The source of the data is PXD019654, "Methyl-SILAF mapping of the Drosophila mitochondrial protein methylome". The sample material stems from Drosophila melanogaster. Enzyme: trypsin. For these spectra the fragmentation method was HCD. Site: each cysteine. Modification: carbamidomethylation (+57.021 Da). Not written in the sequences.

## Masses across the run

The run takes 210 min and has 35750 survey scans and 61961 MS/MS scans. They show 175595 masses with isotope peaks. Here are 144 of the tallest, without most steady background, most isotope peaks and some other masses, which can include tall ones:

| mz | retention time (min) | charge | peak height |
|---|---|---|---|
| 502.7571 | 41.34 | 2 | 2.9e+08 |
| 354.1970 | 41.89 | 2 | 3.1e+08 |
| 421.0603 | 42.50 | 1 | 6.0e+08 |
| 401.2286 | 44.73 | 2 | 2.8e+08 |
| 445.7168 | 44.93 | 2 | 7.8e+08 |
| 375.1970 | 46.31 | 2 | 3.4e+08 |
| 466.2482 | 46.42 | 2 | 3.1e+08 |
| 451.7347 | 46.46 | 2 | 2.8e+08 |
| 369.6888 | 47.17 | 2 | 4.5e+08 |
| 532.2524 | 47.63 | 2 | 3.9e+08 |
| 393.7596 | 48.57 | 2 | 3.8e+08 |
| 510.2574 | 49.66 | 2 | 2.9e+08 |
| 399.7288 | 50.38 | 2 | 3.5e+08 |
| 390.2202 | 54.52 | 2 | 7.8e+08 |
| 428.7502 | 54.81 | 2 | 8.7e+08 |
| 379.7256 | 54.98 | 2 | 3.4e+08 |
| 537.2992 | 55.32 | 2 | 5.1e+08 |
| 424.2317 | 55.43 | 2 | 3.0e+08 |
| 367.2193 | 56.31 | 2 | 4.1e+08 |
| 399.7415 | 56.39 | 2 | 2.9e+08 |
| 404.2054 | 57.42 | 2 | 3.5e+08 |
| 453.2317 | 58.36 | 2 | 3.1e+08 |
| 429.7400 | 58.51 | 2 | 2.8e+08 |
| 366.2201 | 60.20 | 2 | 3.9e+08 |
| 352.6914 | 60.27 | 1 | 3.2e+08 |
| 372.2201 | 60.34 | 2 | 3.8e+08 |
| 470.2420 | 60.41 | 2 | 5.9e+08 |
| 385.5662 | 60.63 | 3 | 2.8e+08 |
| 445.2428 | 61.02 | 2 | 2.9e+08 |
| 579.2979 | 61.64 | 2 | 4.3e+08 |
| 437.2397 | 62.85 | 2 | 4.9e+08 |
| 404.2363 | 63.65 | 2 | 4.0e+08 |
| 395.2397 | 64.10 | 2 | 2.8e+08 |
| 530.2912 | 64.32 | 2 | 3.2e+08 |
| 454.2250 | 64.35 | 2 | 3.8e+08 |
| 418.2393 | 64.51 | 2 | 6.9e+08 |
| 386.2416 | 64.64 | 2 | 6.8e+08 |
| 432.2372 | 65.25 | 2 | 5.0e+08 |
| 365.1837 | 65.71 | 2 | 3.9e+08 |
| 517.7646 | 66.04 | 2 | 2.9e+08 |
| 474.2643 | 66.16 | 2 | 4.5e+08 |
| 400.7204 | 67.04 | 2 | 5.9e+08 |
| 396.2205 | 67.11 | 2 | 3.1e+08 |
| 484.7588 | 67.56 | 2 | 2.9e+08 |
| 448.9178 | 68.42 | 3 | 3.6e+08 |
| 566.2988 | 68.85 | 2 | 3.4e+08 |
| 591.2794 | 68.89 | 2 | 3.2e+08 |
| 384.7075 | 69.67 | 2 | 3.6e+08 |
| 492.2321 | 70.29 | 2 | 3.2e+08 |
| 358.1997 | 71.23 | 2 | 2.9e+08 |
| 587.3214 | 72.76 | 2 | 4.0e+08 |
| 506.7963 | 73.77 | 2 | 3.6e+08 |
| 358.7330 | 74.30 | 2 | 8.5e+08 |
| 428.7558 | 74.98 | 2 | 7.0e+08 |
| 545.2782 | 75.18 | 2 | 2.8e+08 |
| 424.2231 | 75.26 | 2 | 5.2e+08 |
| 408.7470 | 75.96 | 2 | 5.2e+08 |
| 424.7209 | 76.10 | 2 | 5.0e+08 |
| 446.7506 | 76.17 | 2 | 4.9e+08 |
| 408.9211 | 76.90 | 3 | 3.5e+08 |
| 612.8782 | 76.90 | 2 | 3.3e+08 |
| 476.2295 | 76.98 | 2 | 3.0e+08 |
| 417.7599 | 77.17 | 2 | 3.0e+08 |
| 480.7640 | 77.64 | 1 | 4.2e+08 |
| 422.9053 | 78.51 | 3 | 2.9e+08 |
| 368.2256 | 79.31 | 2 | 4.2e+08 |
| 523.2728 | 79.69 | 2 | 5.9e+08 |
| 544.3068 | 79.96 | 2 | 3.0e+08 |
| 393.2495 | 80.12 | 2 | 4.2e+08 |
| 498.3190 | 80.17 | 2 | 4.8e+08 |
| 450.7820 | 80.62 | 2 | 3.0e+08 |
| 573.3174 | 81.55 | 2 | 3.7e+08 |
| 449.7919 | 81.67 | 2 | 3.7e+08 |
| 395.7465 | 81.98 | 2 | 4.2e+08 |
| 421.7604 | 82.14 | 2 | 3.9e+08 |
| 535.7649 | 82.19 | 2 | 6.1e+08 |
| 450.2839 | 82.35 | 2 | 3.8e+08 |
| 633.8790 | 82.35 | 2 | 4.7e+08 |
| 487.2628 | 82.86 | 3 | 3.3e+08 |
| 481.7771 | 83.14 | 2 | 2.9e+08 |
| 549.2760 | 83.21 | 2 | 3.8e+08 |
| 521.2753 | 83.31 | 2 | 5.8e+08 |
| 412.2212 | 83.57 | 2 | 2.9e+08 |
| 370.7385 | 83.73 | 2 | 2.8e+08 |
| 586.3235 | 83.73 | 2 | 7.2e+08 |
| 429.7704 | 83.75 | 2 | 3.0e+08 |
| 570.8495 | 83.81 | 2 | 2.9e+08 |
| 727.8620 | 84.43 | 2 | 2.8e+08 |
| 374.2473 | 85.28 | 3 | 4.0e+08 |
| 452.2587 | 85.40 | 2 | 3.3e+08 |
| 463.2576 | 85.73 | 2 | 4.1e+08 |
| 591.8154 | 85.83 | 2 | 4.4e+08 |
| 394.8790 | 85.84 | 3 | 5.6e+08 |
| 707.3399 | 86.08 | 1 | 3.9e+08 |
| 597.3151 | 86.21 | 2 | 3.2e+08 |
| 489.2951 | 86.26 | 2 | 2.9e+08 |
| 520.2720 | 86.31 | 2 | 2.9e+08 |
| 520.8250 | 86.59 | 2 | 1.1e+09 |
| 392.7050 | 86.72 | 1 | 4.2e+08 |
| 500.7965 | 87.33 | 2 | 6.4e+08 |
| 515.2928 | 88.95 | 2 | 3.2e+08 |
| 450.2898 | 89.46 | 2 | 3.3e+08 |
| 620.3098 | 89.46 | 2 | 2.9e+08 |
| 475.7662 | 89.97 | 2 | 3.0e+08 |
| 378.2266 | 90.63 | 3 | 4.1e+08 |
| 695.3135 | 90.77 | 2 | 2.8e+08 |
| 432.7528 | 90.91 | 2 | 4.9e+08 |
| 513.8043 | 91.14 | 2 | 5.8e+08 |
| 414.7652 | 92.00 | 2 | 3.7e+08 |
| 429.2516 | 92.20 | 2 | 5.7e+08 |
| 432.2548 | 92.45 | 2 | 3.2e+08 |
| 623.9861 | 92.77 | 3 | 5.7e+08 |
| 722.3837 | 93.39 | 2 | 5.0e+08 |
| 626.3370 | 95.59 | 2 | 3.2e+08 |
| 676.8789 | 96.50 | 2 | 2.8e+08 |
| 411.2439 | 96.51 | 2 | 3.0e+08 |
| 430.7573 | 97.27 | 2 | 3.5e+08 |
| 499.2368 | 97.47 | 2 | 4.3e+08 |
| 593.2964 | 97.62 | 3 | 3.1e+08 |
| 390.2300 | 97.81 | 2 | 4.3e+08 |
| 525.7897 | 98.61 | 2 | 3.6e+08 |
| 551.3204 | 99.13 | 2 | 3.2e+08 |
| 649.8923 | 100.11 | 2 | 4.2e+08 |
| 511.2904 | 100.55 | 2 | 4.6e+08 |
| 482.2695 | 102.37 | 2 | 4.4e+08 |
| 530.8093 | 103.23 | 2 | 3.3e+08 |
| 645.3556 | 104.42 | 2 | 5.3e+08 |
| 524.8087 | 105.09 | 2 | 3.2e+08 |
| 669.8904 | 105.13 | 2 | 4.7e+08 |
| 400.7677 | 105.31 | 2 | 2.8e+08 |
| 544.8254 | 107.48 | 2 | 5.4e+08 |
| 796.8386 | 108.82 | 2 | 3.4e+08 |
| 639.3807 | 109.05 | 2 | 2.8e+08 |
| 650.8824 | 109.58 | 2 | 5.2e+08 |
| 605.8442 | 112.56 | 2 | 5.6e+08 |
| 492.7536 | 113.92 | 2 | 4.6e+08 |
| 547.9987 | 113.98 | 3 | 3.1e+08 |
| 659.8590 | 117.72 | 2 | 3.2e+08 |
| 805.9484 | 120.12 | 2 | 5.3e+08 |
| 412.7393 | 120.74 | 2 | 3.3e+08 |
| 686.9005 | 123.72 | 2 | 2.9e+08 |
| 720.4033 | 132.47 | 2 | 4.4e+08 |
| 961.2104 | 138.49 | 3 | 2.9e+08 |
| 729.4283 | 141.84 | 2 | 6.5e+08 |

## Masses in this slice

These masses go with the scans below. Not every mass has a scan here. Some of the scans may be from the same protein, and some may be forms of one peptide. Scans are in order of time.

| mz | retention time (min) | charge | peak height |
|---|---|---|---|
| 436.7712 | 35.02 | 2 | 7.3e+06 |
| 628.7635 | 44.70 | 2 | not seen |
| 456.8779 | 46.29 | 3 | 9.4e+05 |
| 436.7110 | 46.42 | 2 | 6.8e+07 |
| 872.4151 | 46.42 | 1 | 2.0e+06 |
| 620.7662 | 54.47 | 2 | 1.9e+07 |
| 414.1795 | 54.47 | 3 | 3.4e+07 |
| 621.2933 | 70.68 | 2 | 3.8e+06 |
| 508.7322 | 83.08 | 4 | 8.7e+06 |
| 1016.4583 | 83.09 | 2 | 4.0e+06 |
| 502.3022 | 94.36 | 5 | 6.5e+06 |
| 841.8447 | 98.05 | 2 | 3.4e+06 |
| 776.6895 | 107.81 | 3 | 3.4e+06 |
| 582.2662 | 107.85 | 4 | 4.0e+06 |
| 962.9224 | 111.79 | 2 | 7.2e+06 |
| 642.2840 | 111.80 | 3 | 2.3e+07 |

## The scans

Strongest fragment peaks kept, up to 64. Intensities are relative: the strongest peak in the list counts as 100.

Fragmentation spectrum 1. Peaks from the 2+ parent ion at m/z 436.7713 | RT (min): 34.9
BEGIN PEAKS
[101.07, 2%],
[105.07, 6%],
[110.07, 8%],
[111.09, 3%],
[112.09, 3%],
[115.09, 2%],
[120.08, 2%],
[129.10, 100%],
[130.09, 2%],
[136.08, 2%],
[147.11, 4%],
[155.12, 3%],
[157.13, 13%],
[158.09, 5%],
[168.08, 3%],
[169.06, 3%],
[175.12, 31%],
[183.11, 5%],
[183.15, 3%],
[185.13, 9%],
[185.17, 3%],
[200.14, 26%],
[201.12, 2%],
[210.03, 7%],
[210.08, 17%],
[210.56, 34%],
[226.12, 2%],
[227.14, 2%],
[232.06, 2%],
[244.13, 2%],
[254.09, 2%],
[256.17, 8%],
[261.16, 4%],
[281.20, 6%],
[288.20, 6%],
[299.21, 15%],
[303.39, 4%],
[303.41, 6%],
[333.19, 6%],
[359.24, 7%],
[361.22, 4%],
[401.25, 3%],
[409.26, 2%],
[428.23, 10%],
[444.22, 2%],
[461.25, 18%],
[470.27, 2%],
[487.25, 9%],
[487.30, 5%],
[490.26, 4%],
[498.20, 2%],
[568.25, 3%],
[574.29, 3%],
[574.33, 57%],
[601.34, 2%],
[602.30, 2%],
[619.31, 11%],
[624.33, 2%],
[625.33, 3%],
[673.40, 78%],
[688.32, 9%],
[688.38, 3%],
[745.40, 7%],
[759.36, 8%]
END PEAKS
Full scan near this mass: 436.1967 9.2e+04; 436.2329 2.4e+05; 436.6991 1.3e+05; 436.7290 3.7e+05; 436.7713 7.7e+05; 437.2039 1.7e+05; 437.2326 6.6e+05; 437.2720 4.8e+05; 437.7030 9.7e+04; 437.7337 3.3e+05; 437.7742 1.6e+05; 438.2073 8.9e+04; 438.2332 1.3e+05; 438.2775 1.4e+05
Matched peaks: [(175.12, "y1 +R"), (333.19, "y3 +SA"), (461.25, "y4 +Q"), (574.33, "y5 +I"), (673.40, "y6 +V"), (401.25, "y7++ +K"), (200.14, "b2 +AK"), (299.21, "b3 +V"), (158.09, "y1-NH3"), (444.22, "y4-NH3"), (183.11, "b2-NH3"), (281.20, "b3-H2O"), (101.07, "imm Q")]
Possible peptides: {"AKVIQSAR": "near certain"}
From: NADH dehydrogenase [ubiquinone] 1 alpha subcomplex subunit 8 (CG3683-RA, B3DML8)
Likely interfering peptide: QGSNQAIR, 2+, precursor 437.23. Ions: y2 288.20, y3 359.24, y4 487.30, y5 601.34, y7 745.40

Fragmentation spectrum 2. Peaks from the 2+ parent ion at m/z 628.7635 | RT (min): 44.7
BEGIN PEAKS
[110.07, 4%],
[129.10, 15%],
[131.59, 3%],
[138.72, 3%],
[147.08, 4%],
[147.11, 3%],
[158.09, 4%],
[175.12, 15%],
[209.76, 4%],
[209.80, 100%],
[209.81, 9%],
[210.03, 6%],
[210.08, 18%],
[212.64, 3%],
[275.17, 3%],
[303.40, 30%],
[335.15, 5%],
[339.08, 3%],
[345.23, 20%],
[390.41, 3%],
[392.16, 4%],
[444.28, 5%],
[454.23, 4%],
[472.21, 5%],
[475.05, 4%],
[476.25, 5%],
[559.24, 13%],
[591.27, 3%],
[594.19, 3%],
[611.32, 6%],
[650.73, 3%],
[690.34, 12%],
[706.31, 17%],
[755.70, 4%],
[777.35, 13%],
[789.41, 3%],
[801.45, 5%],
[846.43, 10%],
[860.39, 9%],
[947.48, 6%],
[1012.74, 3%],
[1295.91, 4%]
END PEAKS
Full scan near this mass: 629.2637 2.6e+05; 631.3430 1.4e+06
Matched peaks: [(175.12, "y1 +R"), (335.15, "y2 +C"), (472.21, "y3 +H"), (559.24, "y4 +S"), (706.31, "y5 +F"), (777.35, "y6 +A"), (158.09, "y1-NH3"), (860.39, "y7-CH4SO"), (147.08, "a2"), (110.07, "imm H")]
Possible peptides: {"SSGTM(+15.99)AFSHCR": "near certain"}
From: NADH dehydrogenase [ubiquinone] 1 alpha subcomplex subunit 8 (CG3683-RA, B3DML8)

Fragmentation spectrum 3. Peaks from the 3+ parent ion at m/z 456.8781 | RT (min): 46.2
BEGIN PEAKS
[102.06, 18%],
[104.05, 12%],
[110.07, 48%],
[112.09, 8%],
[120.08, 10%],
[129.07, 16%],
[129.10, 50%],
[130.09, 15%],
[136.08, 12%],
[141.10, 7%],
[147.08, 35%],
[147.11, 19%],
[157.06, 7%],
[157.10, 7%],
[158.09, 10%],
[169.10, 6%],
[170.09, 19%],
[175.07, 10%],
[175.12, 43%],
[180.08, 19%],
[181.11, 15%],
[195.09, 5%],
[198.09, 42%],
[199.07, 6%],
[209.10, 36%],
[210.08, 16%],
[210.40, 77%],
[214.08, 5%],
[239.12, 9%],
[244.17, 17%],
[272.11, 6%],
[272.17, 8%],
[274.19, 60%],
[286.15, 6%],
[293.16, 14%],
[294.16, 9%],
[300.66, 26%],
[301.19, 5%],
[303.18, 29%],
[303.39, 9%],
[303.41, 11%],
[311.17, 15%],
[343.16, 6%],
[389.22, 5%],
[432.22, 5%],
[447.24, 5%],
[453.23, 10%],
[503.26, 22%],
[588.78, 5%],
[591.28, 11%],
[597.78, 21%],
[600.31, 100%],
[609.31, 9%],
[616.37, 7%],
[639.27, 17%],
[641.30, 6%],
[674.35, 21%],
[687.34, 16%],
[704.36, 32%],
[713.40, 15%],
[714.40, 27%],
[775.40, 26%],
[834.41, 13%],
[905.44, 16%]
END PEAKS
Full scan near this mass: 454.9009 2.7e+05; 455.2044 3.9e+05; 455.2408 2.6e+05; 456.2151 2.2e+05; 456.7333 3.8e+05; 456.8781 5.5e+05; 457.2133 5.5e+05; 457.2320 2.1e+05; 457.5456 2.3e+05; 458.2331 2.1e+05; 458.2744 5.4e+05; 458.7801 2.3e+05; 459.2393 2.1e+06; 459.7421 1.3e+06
Matched peaks: [(147.11, "y1 +K"), (600.31, "y4 +HCR"), (300.66, "y4++"), (687.34, "y5 +S"), (834.41, "y6 +F"), (905.44, "y7 +A"), (453.23, "y7++"), (597.78, "y10++ +GTM"), (641.30, "y11++ +S"), (175.07, "b2 +SS"), (129.10, "y1-H2O"), (130.09, "y1-NH3"), (588.78, "y10-H2O++"), (157.06, "b2-H2O"), (214.08, "b3-H2O"), (147.08, "a2"), (104.05, "imm M"), (110.07, "imm H"), (112.09, "imm R-NH3"), (120.08, "imm F")]
Possible peptides: {"SSGTMAFSHCRK": "near certain"}
From: NADH dehydrogenase [ubiquinone] 1 alpha subcomplex subunit 8 (CG3683-RA, B3DML8)

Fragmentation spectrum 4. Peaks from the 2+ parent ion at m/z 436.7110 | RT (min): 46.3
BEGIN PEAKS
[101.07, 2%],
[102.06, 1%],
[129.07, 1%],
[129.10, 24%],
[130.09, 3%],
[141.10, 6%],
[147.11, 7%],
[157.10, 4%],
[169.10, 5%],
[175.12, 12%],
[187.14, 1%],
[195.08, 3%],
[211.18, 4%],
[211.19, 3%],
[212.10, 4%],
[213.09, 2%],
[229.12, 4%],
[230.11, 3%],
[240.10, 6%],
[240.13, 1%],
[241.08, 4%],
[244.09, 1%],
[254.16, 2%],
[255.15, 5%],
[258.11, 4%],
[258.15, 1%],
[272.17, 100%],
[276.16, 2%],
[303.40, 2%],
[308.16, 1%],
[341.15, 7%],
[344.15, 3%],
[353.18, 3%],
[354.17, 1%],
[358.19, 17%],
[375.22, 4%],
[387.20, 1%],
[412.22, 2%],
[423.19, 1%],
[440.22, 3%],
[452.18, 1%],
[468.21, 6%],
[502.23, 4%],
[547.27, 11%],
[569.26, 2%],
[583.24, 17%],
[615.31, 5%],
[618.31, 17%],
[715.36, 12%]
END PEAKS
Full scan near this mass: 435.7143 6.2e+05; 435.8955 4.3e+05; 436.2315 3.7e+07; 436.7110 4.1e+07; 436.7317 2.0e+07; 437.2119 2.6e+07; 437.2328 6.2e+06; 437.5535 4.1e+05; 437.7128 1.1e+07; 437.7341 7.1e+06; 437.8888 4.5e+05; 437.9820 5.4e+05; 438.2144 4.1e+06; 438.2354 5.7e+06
Matched peaks: [(175.12, "y1 +R"), (272.17, "y2 +P"), (387.20, "y3 +D"), (502.23, "y4 +D"), (615.31, "y5 +L"), (308.16, "y5++"), (258.11, "b2 +QE"), (254.16, "y2-H2O"), (255.15, "y2-NH3"), (240.10, "b2-H2O"), (241.08, "b2-NH3"), (353.18, "b3-H2O"), (354.17, "b3-NH3"), (468.21, "b4-H2O"), (583.24, "b5-H2O"), (101.07, "a1"), (230.11, "a2"), (213.09, "int DP"), (229.12, "int LD"), (344.15, "int LDD"), (102.06, "imm E")]
Possible peptides: {"QELDDPR": "near certain"}
From: NADH dehydrogenase [ubiquinone] 1 alpha subcomplex subunit 8 (CG3683-RA, B3DML8)

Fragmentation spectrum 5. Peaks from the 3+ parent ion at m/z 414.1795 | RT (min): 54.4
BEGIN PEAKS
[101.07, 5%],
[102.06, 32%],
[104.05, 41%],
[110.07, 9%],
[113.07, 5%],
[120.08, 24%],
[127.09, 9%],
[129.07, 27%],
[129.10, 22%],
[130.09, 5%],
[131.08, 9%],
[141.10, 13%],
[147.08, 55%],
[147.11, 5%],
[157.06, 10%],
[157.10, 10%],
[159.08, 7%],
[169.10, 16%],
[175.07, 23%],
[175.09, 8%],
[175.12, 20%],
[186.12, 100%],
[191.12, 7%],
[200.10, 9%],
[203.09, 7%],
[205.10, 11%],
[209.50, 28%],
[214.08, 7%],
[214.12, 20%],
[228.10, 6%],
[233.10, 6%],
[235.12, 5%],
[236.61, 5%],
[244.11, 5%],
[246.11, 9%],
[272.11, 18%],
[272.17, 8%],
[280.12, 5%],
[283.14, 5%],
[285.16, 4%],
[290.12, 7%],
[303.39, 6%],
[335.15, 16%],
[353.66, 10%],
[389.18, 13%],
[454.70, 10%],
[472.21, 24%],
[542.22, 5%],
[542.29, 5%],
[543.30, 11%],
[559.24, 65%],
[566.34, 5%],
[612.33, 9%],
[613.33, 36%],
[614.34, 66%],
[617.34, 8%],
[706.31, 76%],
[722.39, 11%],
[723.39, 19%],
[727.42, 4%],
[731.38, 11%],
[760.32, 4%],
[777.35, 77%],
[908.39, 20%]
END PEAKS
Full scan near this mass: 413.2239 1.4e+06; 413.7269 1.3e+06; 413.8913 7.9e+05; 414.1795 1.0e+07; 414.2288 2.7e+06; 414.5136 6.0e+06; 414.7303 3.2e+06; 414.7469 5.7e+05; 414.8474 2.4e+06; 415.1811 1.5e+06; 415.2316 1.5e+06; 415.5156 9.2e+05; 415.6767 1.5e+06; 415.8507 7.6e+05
Against scan 2, the neutral mass is about 16.00 Da lighter. Shared peaks include that scan's y1, y2, y3, y4, y5 and y6.
Matched peaks: [(175.12, "y1 +R"), (335.15, "y2 +C"), (472.21, "y3 +H"), (236.61, "y3++"), (559.24, "y4 +S"), (280.12, "y4++"), (706.31, "y5 +F"), (353.66, "y5++"), (777.35, "y6 +A"), (389.18, "y6++"), (908.39, "y7 +M"), (454.70, "y7++"), (175.07, "b2 +SS"), (228.10, "y3-NH3++"), (542.22, "y4-NH3"), (760.32, "y6-NH3"), (157.06, "b2-H2O"), (214.08, "b3-H2O"), (147.08, "a2"), (131.08, "int GT-CO"), (159.08, "int GT"), (175.09, "int MA-CO"), (203.09, "int MA"), (205.10, "int TM-CO"), (233.10, "int TM"), (246.11, "int SGT"), (272.11, "int GTM-H2O"), (290.12, "int GTM"), (104.05, "imm M"), (110.07, "imm H"), (120.08, "imm F")]
Possible peptides: {"SSGTMAFSHCR": "near certain"}
From: NADH dehydrogenase [ubiquinone] 1 alpha subcomplex subunit 8 (CG3683-RA, B3DML8)

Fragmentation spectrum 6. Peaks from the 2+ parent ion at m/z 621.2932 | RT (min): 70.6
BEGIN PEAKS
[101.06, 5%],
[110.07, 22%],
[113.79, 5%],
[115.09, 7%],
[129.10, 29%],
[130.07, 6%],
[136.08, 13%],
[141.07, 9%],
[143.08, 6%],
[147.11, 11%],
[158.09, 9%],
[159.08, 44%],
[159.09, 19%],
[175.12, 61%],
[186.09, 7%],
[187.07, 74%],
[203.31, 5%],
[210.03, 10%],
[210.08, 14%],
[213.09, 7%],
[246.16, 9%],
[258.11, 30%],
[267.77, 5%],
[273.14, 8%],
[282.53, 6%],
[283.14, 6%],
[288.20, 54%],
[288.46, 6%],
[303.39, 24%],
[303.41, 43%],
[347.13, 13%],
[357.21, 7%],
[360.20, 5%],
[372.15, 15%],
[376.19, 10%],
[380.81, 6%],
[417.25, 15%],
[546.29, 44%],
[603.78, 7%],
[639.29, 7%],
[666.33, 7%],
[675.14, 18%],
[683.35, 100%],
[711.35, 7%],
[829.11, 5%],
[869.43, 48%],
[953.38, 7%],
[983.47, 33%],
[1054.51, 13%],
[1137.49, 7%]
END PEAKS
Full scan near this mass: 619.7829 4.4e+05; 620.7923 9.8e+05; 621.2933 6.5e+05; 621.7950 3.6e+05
Matched peaks: nothing assigned
Possible peptides: none found
Part of the spectrum fits: DAANWHEEIR, 2+, precursor 620.79. Ions: y1 175.12, b2 187.07, b3 258.11, y2 288.20, b4 372.15, y3 417.25, y4 546.29, y5 683.35, y6 869.43, b8 953.38, y7 983.47, y8 1054.51

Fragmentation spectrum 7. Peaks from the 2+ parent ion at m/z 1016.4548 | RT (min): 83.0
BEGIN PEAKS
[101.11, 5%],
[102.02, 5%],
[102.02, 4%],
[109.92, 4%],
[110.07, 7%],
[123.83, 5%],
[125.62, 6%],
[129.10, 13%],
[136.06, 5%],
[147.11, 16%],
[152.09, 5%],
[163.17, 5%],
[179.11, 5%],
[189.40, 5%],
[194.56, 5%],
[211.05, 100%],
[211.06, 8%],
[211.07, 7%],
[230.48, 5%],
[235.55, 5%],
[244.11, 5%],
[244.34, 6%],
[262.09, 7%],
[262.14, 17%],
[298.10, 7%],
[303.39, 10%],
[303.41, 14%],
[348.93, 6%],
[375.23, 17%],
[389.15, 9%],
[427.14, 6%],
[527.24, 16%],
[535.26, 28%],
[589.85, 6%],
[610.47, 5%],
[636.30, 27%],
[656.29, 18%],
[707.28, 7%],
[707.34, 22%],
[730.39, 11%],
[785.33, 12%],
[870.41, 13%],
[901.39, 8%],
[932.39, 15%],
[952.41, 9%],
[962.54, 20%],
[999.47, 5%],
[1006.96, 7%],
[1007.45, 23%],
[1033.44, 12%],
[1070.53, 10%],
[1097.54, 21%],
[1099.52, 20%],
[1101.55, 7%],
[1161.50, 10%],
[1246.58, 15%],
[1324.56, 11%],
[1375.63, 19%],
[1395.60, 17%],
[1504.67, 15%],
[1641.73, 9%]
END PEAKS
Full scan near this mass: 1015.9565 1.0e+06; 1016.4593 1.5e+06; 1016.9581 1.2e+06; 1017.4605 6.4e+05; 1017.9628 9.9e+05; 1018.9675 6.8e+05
Matched peaks: [(147.11, "y1 +K"), (262.14, "y2 +D"), (375.23, "y3 +L"), (535.26, "y4 +C"), (636.30, "y5 +T"), (707.34, "y6 +A"), (870.41, "y7 +Y"), (1099.52, "y9 +TQ"), (1246.58, "y10 +F"), (1375.63, "y11 +E"), (1504.67, "y12 +E"), (1641.73, "y13 +H"), (901.39, "y14++ +C"), (527.24, "b4"), (656.29, "b5 +E"), (785.33, "b6 +E"), (932.39, "b7 +F"), (1033.44, "b8 +T"), (1161.50, "b9 +Q"), (1324.56, "b10 +Y"), (1395.60, "b11 +A"), (129.10, "y1-H2O"), (101.11, "a1"), (1006.96, "prec-H2O++"), (1007.45, "prec-NH3++"), (262.09, "int TC"), (298.10, "int CH"), (389.15, "int CLD"), (427.14, "int CHE"), (110.07, "imm H")]
Possible peptides: {"KTCHEEFTQYATCLDK isolated at M+1": "near certain"}
From: NADH dehydrogenase [ubiquinone] 1 alpha subcomplex subunit 8 (CG3683-RA, B3DML8)

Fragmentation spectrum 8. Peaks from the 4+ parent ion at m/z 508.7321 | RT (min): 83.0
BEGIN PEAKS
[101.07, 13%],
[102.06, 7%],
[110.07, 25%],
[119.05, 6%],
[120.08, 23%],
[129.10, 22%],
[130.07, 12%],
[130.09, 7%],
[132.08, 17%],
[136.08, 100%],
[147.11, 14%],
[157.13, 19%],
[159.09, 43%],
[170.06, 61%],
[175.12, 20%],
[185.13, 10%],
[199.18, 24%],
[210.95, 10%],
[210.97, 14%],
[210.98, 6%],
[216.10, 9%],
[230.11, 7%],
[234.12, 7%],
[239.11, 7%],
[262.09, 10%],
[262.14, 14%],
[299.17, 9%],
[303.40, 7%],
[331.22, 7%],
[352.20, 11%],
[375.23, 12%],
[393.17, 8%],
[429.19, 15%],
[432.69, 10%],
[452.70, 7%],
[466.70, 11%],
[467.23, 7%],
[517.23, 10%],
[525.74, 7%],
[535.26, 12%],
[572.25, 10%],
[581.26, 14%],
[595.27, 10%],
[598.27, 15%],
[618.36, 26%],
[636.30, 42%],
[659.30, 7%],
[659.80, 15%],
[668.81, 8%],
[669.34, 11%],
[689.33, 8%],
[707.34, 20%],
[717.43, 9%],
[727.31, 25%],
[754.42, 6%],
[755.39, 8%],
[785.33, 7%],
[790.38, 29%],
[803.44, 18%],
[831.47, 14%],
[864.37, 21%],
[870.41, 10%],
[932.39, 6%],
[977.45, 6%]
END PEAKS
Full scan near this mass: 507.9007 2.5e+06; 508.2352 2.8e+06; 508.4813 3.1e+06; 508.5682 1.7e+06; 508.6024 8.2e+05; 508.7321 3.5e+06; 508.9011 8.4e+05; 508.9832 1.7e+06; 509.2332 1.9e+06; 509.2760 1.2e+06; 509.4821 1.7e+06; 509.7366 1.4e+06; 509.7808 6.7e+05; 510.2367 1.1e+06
Matched peaks: [(147.11, "y1 +K"), (262.14, "y2 +D"), (375.23, "y3 +L"), (535.26, "y4 +C"), (636.30, "y5 +T"), (707.34, "y6 +A"), (870.41, "y7 +Y"), (785.33, "b6"), (393.17, "b6++"), (932.39, "b7 +F"), (466.70, "b7++"), (517.23, "b8++ +T"), (581.26, "b9++ +Q"), (129.10, "y1-H2O"), (130.09, "y1-NH3"), (689.33, "y6-H2O"), (572.25, "b9-H2O++"), (101.07, "imm Q"), (102.06, "imm E"), (110.07, "imm H"), (120.08, "imm F"), (136.08, "imm Y")]
Possible peptides: {"KTCHEEFTQYATCLDK isolated at M+1": "near certain"}
From: NADH dehydrogenase [ubiquinone] 1 alpha subcomplex subunit 8 (CG3683-RA, B3DML8)

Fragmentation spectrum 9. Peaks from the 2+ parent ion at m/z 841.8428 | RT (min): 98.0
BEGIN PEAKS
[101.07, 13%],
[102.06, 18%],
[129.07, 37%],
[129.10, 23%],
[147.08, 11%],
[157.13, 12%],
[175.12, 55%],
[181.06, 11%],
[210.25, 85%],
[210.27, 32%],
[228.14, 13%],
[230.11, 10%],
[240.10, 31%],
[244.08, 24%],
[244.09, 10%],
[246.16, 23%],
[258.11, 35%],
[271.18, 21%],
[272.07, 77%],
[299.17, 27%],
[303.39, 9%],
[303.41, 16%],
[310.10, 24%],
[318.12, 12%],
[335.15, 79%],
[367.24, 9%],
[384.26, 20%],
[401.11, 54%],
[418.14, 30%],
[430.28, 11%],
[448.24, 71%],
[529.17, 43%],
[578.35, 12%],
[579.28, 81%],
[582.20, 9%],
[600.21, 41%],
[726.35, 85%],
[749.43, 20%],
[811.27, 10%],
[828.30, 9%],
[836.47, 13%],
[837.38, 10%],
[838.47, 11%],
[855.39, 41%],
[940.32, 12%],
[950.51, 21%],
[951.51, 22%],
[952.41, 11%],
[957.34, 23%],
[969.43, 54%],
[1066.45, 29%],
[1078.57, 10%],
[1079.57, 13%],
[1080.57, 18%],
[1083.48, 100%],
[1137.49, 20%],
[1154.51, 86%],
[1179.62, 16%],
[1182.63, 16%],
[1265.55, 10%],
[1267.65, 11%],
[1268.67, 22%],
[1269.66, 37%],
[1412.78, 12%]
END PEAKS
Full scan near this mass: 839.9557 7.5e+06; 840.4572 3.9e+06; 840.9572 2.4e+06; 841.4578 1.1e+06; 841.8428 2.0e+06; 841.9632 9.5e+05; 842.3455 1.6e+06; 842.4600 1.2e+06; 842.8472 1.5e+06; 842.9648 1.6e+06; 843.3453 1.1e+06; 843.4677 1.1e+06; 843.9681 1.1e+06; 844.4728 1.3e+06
Matched peaks: [(175.12, "y1 +R"), (335.15, "y2 +C"), (448.24, "y3 +L"), (579.28, "y4 +M"), (726.35, "y5 +F"), (855.39, "y6 +E"), (969.43, "y7 +N"), (1083.48, "y8 +N"), (1154.51, "y9 +A"), (272.07, "b2 +(-17.03)-QC"), (401.11, "b3 +E"), (529.17, "b4 +Q"), (600.21, "b5 +A"), (828.30, "b7 +NN"), (957.34, "b8 +E"), (318.12, "y2-NH3"), (837.38, "y6-H2O"), (952.41, "y7-NH3"), (1066.45, "y8-NH3"), (1137.49, "y9-NH3"), (1265.55, "y10-NH3"), (582.20, "b5-H2O"), (811.27, "b7-NH3"), (940.32, "b8-NH3"), (244.08, "a2"), (230.11, "int EQ-CO"), (240.10, "int EQ-H2O"), (244.09, "int NE"), (258.11, "int EQ"), (418.14, "int CEQ"), (101.07, "imm Q"), (102.06, "imm E")]
Possible peptides: {"(-17.03)-QCEQANNEFMLCR": "near certain"}
From: NADH dehydrogenase [ubiquinone] 1 alpha subcomplex subunit 8 (CG3683-RA, B3DML8)

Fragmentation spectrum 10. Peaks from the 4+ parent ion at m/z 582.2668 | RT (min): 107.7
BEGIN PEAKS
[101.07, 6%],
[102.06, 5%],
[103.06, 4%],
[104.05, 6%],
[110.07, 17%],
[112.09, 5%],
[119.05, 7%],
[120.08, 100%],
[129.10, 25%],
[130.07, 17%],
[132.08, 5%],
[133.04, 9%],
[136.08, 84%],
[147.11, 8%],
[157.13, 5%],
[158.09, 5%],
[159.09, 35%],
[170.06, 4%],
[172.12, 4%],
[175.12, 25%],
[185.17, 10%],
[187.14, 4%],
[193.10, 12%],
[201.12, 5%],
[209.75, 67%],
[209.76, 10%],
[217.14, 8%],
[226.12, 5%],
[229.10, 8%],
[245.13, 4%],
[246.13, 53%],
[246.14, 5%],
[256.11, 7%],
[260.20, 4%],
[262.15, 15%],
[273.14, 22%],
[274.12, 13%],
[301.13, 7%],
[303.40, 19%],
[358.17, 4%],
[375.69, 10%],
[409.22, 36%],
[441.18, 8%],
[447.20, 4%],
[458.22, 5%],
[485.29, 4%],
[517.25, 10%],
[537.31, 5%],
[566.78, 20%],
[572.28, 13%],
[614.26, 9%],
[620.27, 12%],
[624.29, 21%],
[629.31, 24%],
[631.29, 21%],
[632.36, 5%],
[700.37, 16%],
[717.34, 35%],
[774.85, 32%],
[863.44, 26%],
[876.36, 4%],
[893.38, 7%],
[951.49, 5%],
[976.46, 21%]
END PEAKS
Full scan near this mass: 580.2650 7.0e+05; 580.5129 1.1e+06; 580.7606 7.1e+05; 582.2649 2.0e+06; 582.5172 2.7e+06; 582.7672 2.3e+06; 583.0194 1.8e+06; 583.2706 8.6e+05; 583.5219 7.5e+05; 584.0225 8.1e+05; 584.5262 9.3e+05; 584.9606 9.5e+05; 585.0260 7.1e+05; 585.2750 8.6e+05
Matched peaks: [(175.12, "y1 +R"), (262.15, "y2 +S"), (409.22, "y3 +F"), (572.28, "y4 +Y"), (629.31, "y5 +G"), (976.46, "y8 +PSY"), (566.78, "y9++ +R"), (624.29, "y10++ +D"), (717.34, "y11++ +W"), (774.85, "y12++ +D"), (274.12, "b2 +CI"), (517.25, "b4 +KD"), (631.29, "b5 +N"), (893.38, "b7 +FD"), (447.20, "b7++"), (158.09, "y1-NH3"), (245.13, "y2-NH3"), (256.11, "b2-H2O"), (193.10, "b3-NH3++"), (614.26, "b5-NH3"), (876.36, "b7-NH3"), (133.04, "a1"), (246.13, "a2"), (358.17, "int KDN"), (458.22, "int WDR"), (112.09, "imm R-NH3"), (120.08, "imm F"), (136.08, "imm Y"), (159.09, "imm W")]
Possible peptides: {"CIKDNFDWDRPSYGYFSR": "near certain"}
From: NADH dehydrogenase [ubiquinone] 1 alpha subcomplex subunit 8 (CG3683-RA, B3DML8)

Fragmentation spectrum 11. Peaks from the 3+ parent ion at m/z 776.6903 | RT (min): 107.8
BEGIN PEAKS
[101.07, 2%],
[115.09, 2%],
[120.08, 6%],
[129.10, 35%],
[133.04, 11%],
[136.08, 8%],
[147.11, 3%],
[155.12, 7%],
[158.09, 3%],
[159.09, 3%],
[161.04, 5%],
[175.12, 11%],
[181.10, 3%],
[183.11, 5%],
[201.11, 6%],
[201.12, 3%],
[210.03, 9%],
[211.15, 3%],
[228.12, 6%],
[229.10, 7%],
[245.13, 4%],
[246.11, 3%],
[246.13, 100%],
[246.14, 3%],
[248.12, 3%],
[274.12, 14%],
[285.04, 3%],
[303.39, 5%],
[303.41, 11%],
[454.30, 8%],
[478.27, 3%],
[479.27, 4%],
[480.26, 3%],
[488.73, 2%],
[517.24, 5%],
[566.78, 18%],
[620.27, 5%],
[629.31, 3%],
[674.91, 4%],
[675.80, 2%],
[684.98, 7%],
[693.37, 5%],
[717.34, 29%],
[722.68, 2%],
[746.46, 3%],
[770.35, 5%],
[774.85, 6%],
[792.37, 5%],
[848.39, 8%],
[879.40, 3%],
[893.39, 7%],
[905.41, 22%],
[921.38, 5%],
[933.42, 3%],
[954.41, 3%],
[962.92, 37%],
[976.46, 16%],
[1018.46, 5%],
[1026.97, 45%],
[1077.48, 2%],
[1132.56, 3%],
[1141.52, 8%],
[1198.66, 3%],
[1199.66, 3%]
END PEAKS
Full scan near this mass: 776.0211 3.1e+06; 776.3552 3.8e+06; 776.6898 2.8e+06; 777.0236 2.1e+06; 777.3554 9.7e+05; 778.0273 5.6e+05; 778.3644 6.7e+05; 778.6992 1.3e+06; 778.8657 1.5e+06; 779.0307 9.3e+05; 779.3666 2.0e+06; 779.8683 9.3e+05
Matched peaks: [(175.12, "y1 +R"), (629.31, "y5"), (792.37, "y6 +Y"), (879.40, "y7 +S"), (976.46, "y8 +P"), (488.73, "y8++"), (1132.56, "y9 +R"), (566.78, "y9++"), (717.34, "y11++ +WD"), (774.85, "y12++ +D"), (848.39, "y13++ +F"), (905.41, "y14++ +N"), (962.92, "y15++ +D"), (1026.97, "y16++ +K"), (684.98, "y16+++"), (722.68, "y17+++ +I"), (274.12, "b2 +CI"), (517.24, "b4 +KD"), (893.39, "b7 +NFD"), (675.80, "b10++ +WDR"), (158.09, "y1-NH3"), (245.13, "y2-NH3"), (954.41, "y15-NH3++"), (1018.46, "y16-NH3++"), (133.04, "a1"), (246.13, "a2"), (770.35, "prec-NH3+++"), (120.08, "imm F"), (136.08, "imm Y"), (159.09, "imm W")]
Possible peptides: {"CIKDNFDWDRPSYGYFSR isolated at M+2": "near certain"}
From: NADH dehydrogenase [ubiquinone] 1 alpha subcomplex subunit 8 (CG3683-RA, B3DML8)

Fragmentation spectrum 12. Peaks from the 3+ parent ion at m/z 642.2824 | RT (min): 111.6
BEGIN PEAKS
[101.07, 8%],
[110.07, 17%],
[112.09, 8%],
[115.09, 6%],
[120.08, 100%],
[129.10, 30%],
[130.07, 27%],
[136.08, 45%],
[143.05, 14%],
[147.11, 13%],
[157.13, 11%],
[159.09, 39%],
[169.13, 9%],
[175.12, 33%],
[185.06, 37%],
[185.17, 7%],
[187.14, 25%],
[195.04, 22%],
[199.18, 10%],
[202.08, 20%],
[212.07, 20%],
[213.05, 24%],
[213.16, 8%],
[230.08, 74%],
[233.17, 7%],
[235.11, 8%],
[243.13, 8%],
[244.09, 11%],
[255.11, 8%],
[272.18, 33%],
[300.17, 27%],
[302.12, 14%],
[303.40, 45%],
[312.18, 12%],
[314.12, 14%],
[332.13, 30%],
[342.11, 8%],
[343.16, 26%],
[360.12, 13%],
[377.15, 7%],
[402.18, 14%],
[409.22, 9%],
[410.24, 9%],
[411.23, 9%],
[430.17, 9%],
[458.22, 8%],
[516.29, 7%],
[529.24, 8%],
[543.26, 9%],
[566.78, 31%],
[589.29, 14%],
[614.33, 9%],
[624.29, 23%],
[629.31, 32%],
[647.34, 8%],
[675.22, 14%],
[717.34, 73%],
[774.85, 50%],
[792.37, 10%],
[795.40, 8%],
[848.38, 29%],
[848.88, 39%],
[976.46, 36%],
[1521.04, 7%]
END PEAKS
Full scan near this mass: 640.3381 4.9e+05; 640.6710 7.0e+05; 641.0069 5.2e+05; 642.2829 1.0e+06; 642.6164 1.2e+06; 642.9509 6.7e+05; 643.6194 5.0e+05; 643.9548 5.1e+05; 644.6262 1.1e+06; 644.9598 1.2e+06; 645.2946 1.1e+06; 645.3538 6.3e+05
Compared with scan 10, this peptide measures about 401.21 Da lighter. The peaks in common include scan 10's y1, y3, y5, y8, y9++, y10++, y11++ and y12++. Moved by the same mass: scan 10's b5 to 230.08 (b2 here).
Matched peaks: [(175.12, "y1 +R"), (409.22, "y3 +FS"), (629.31, "y5 +GY"), (792.37, "y6 +Y"), (976.46, "y8 +PS"), (566.78, "y9++ +R"), (624.29, "y10++ +D"), (717.34, "y11++ +W"), (774.85, "y12++ +D"), (848.38, "y13++ +F"), (230.08, "b2 +DN"), (377.15, "b3 +F"), (212.07, "b2-H2O"), (213.05, "b2-NH3"), (360.12, "b3-NH3"), (202.08, "a2"), (235.11, "int FS"), (302.12, "int DW"), (458.22, "int WDR"), (112.09, "imm R-NH3"), (120.08, "imm F"), (136.08, "imm Y"), (159.09, "imm W"), (848.88, "y13++ 13C")]
Possible peptides: {"DNFDWDRPSYGYFSR": "near certain"}
From: NADH dehydrogenase [ubiquinone] 1 alpha subcomplex subunit 8 (CG3683-RA, B3DML8)

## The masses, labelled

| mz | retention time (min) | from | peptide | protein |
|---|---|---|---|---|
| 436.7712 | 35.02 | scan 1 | AKVIQSAR | NADH dehydrogenase [ubiquinone] 1 alpha subcomplex subunit 8 (B3DML8) |
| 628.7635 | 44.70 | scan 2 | SSGTM(+15.99)AFSHCR | NADH dehydrogenase [ubiquinone] 1 alpha subcomplex subunit 8 (B3DML8) |
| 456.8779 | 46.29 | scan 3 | SSGTMAFSHCRK | NADH dehydrogenase [ubiquinone] 1 alpha subcomplex subunit 8 (B3DML8) |
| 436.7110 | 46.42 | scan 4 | QELDDPR | NADH dehydrogenase [ubiquinone] 1 alpha subcomplex subunit 8 (B3DML8) |
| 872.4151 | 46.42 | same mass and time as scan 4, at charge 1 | QELDDPR | NADH dehydrogenase [ubiquinone] 1 alpha subcomplex subunit 8 (B3DML8) |
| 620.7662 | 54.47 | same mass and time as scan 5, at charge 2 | SSGTMAFSHCR | NADH dehydrogenase [ubiquinone] 1 alpha subcomplex subunit 8 (B3DML8) |
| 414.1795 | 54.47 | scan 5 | SSGTMAFSHCR | NADH dehydrogenase [ubiquinone] 1 alpha subcomplex subunit 8 (B3DML8) |
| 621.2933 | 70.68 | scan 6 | unknown | - |
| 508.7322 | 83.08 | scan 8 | KTCHEEFTQYATCLDK isolated at M+1 | NADH dehydrogenase [ubiquinone] 1 alpha subcomplex subunit 8 (B3DML8) |
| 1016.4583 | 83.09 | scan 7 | KTCHEEFTQYATCLDK isolated at M+1 | NADH dehydrogenase [ubiquinone] 1 alpha subcomplex subunit 8 (B3DML8) |
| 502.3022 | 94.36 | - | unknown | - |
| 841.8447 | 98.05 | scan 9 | (-17.03)-QCEQANNEFMLCR | NADH dehydrogenase [ubiquinone] 1 alpha subcomplex subunit 8 (B3DML8) |
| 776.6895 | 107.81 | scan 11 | CIKDNFDWDRPSYGYFSR isolated at M+2 | NADH dehydrogenase [ubiquinone] 1 alpha subcomplex subunit 8 (B3DML8) |
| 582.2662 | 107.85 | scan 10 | CIKDNFDWDRPSYGYFSR | NADH dehydrogenase [ubiquinone] 1 alpha subcomplex subunit 8 (B3DML8) |
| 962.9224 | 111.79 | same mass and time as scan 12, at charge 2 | DNFDWDRPSYGYFSR | NADH dehydrogenase [ubiquinone] 1 alpha subcomplex subunit 8 (B3DML8) |
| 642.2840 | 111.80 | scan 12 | DNFDWDRPSYGYFSR | NADH dehydrogenase [ubiquinone] 1 alpha subcomplex subunit 8 (B3DML8) |

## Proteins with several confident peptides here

- Scans 1, 2, 3, 4, 5, 7, 8, 9, 10, 11 and 12: 8 peptides of NADH dehydrogenase [ubiquinone] 1 alpha subcomplex subunit 8 (CG3683-RA, B3DML8). These scans cover residues 62-81, 103-130 and 138-163 of its 200 residues.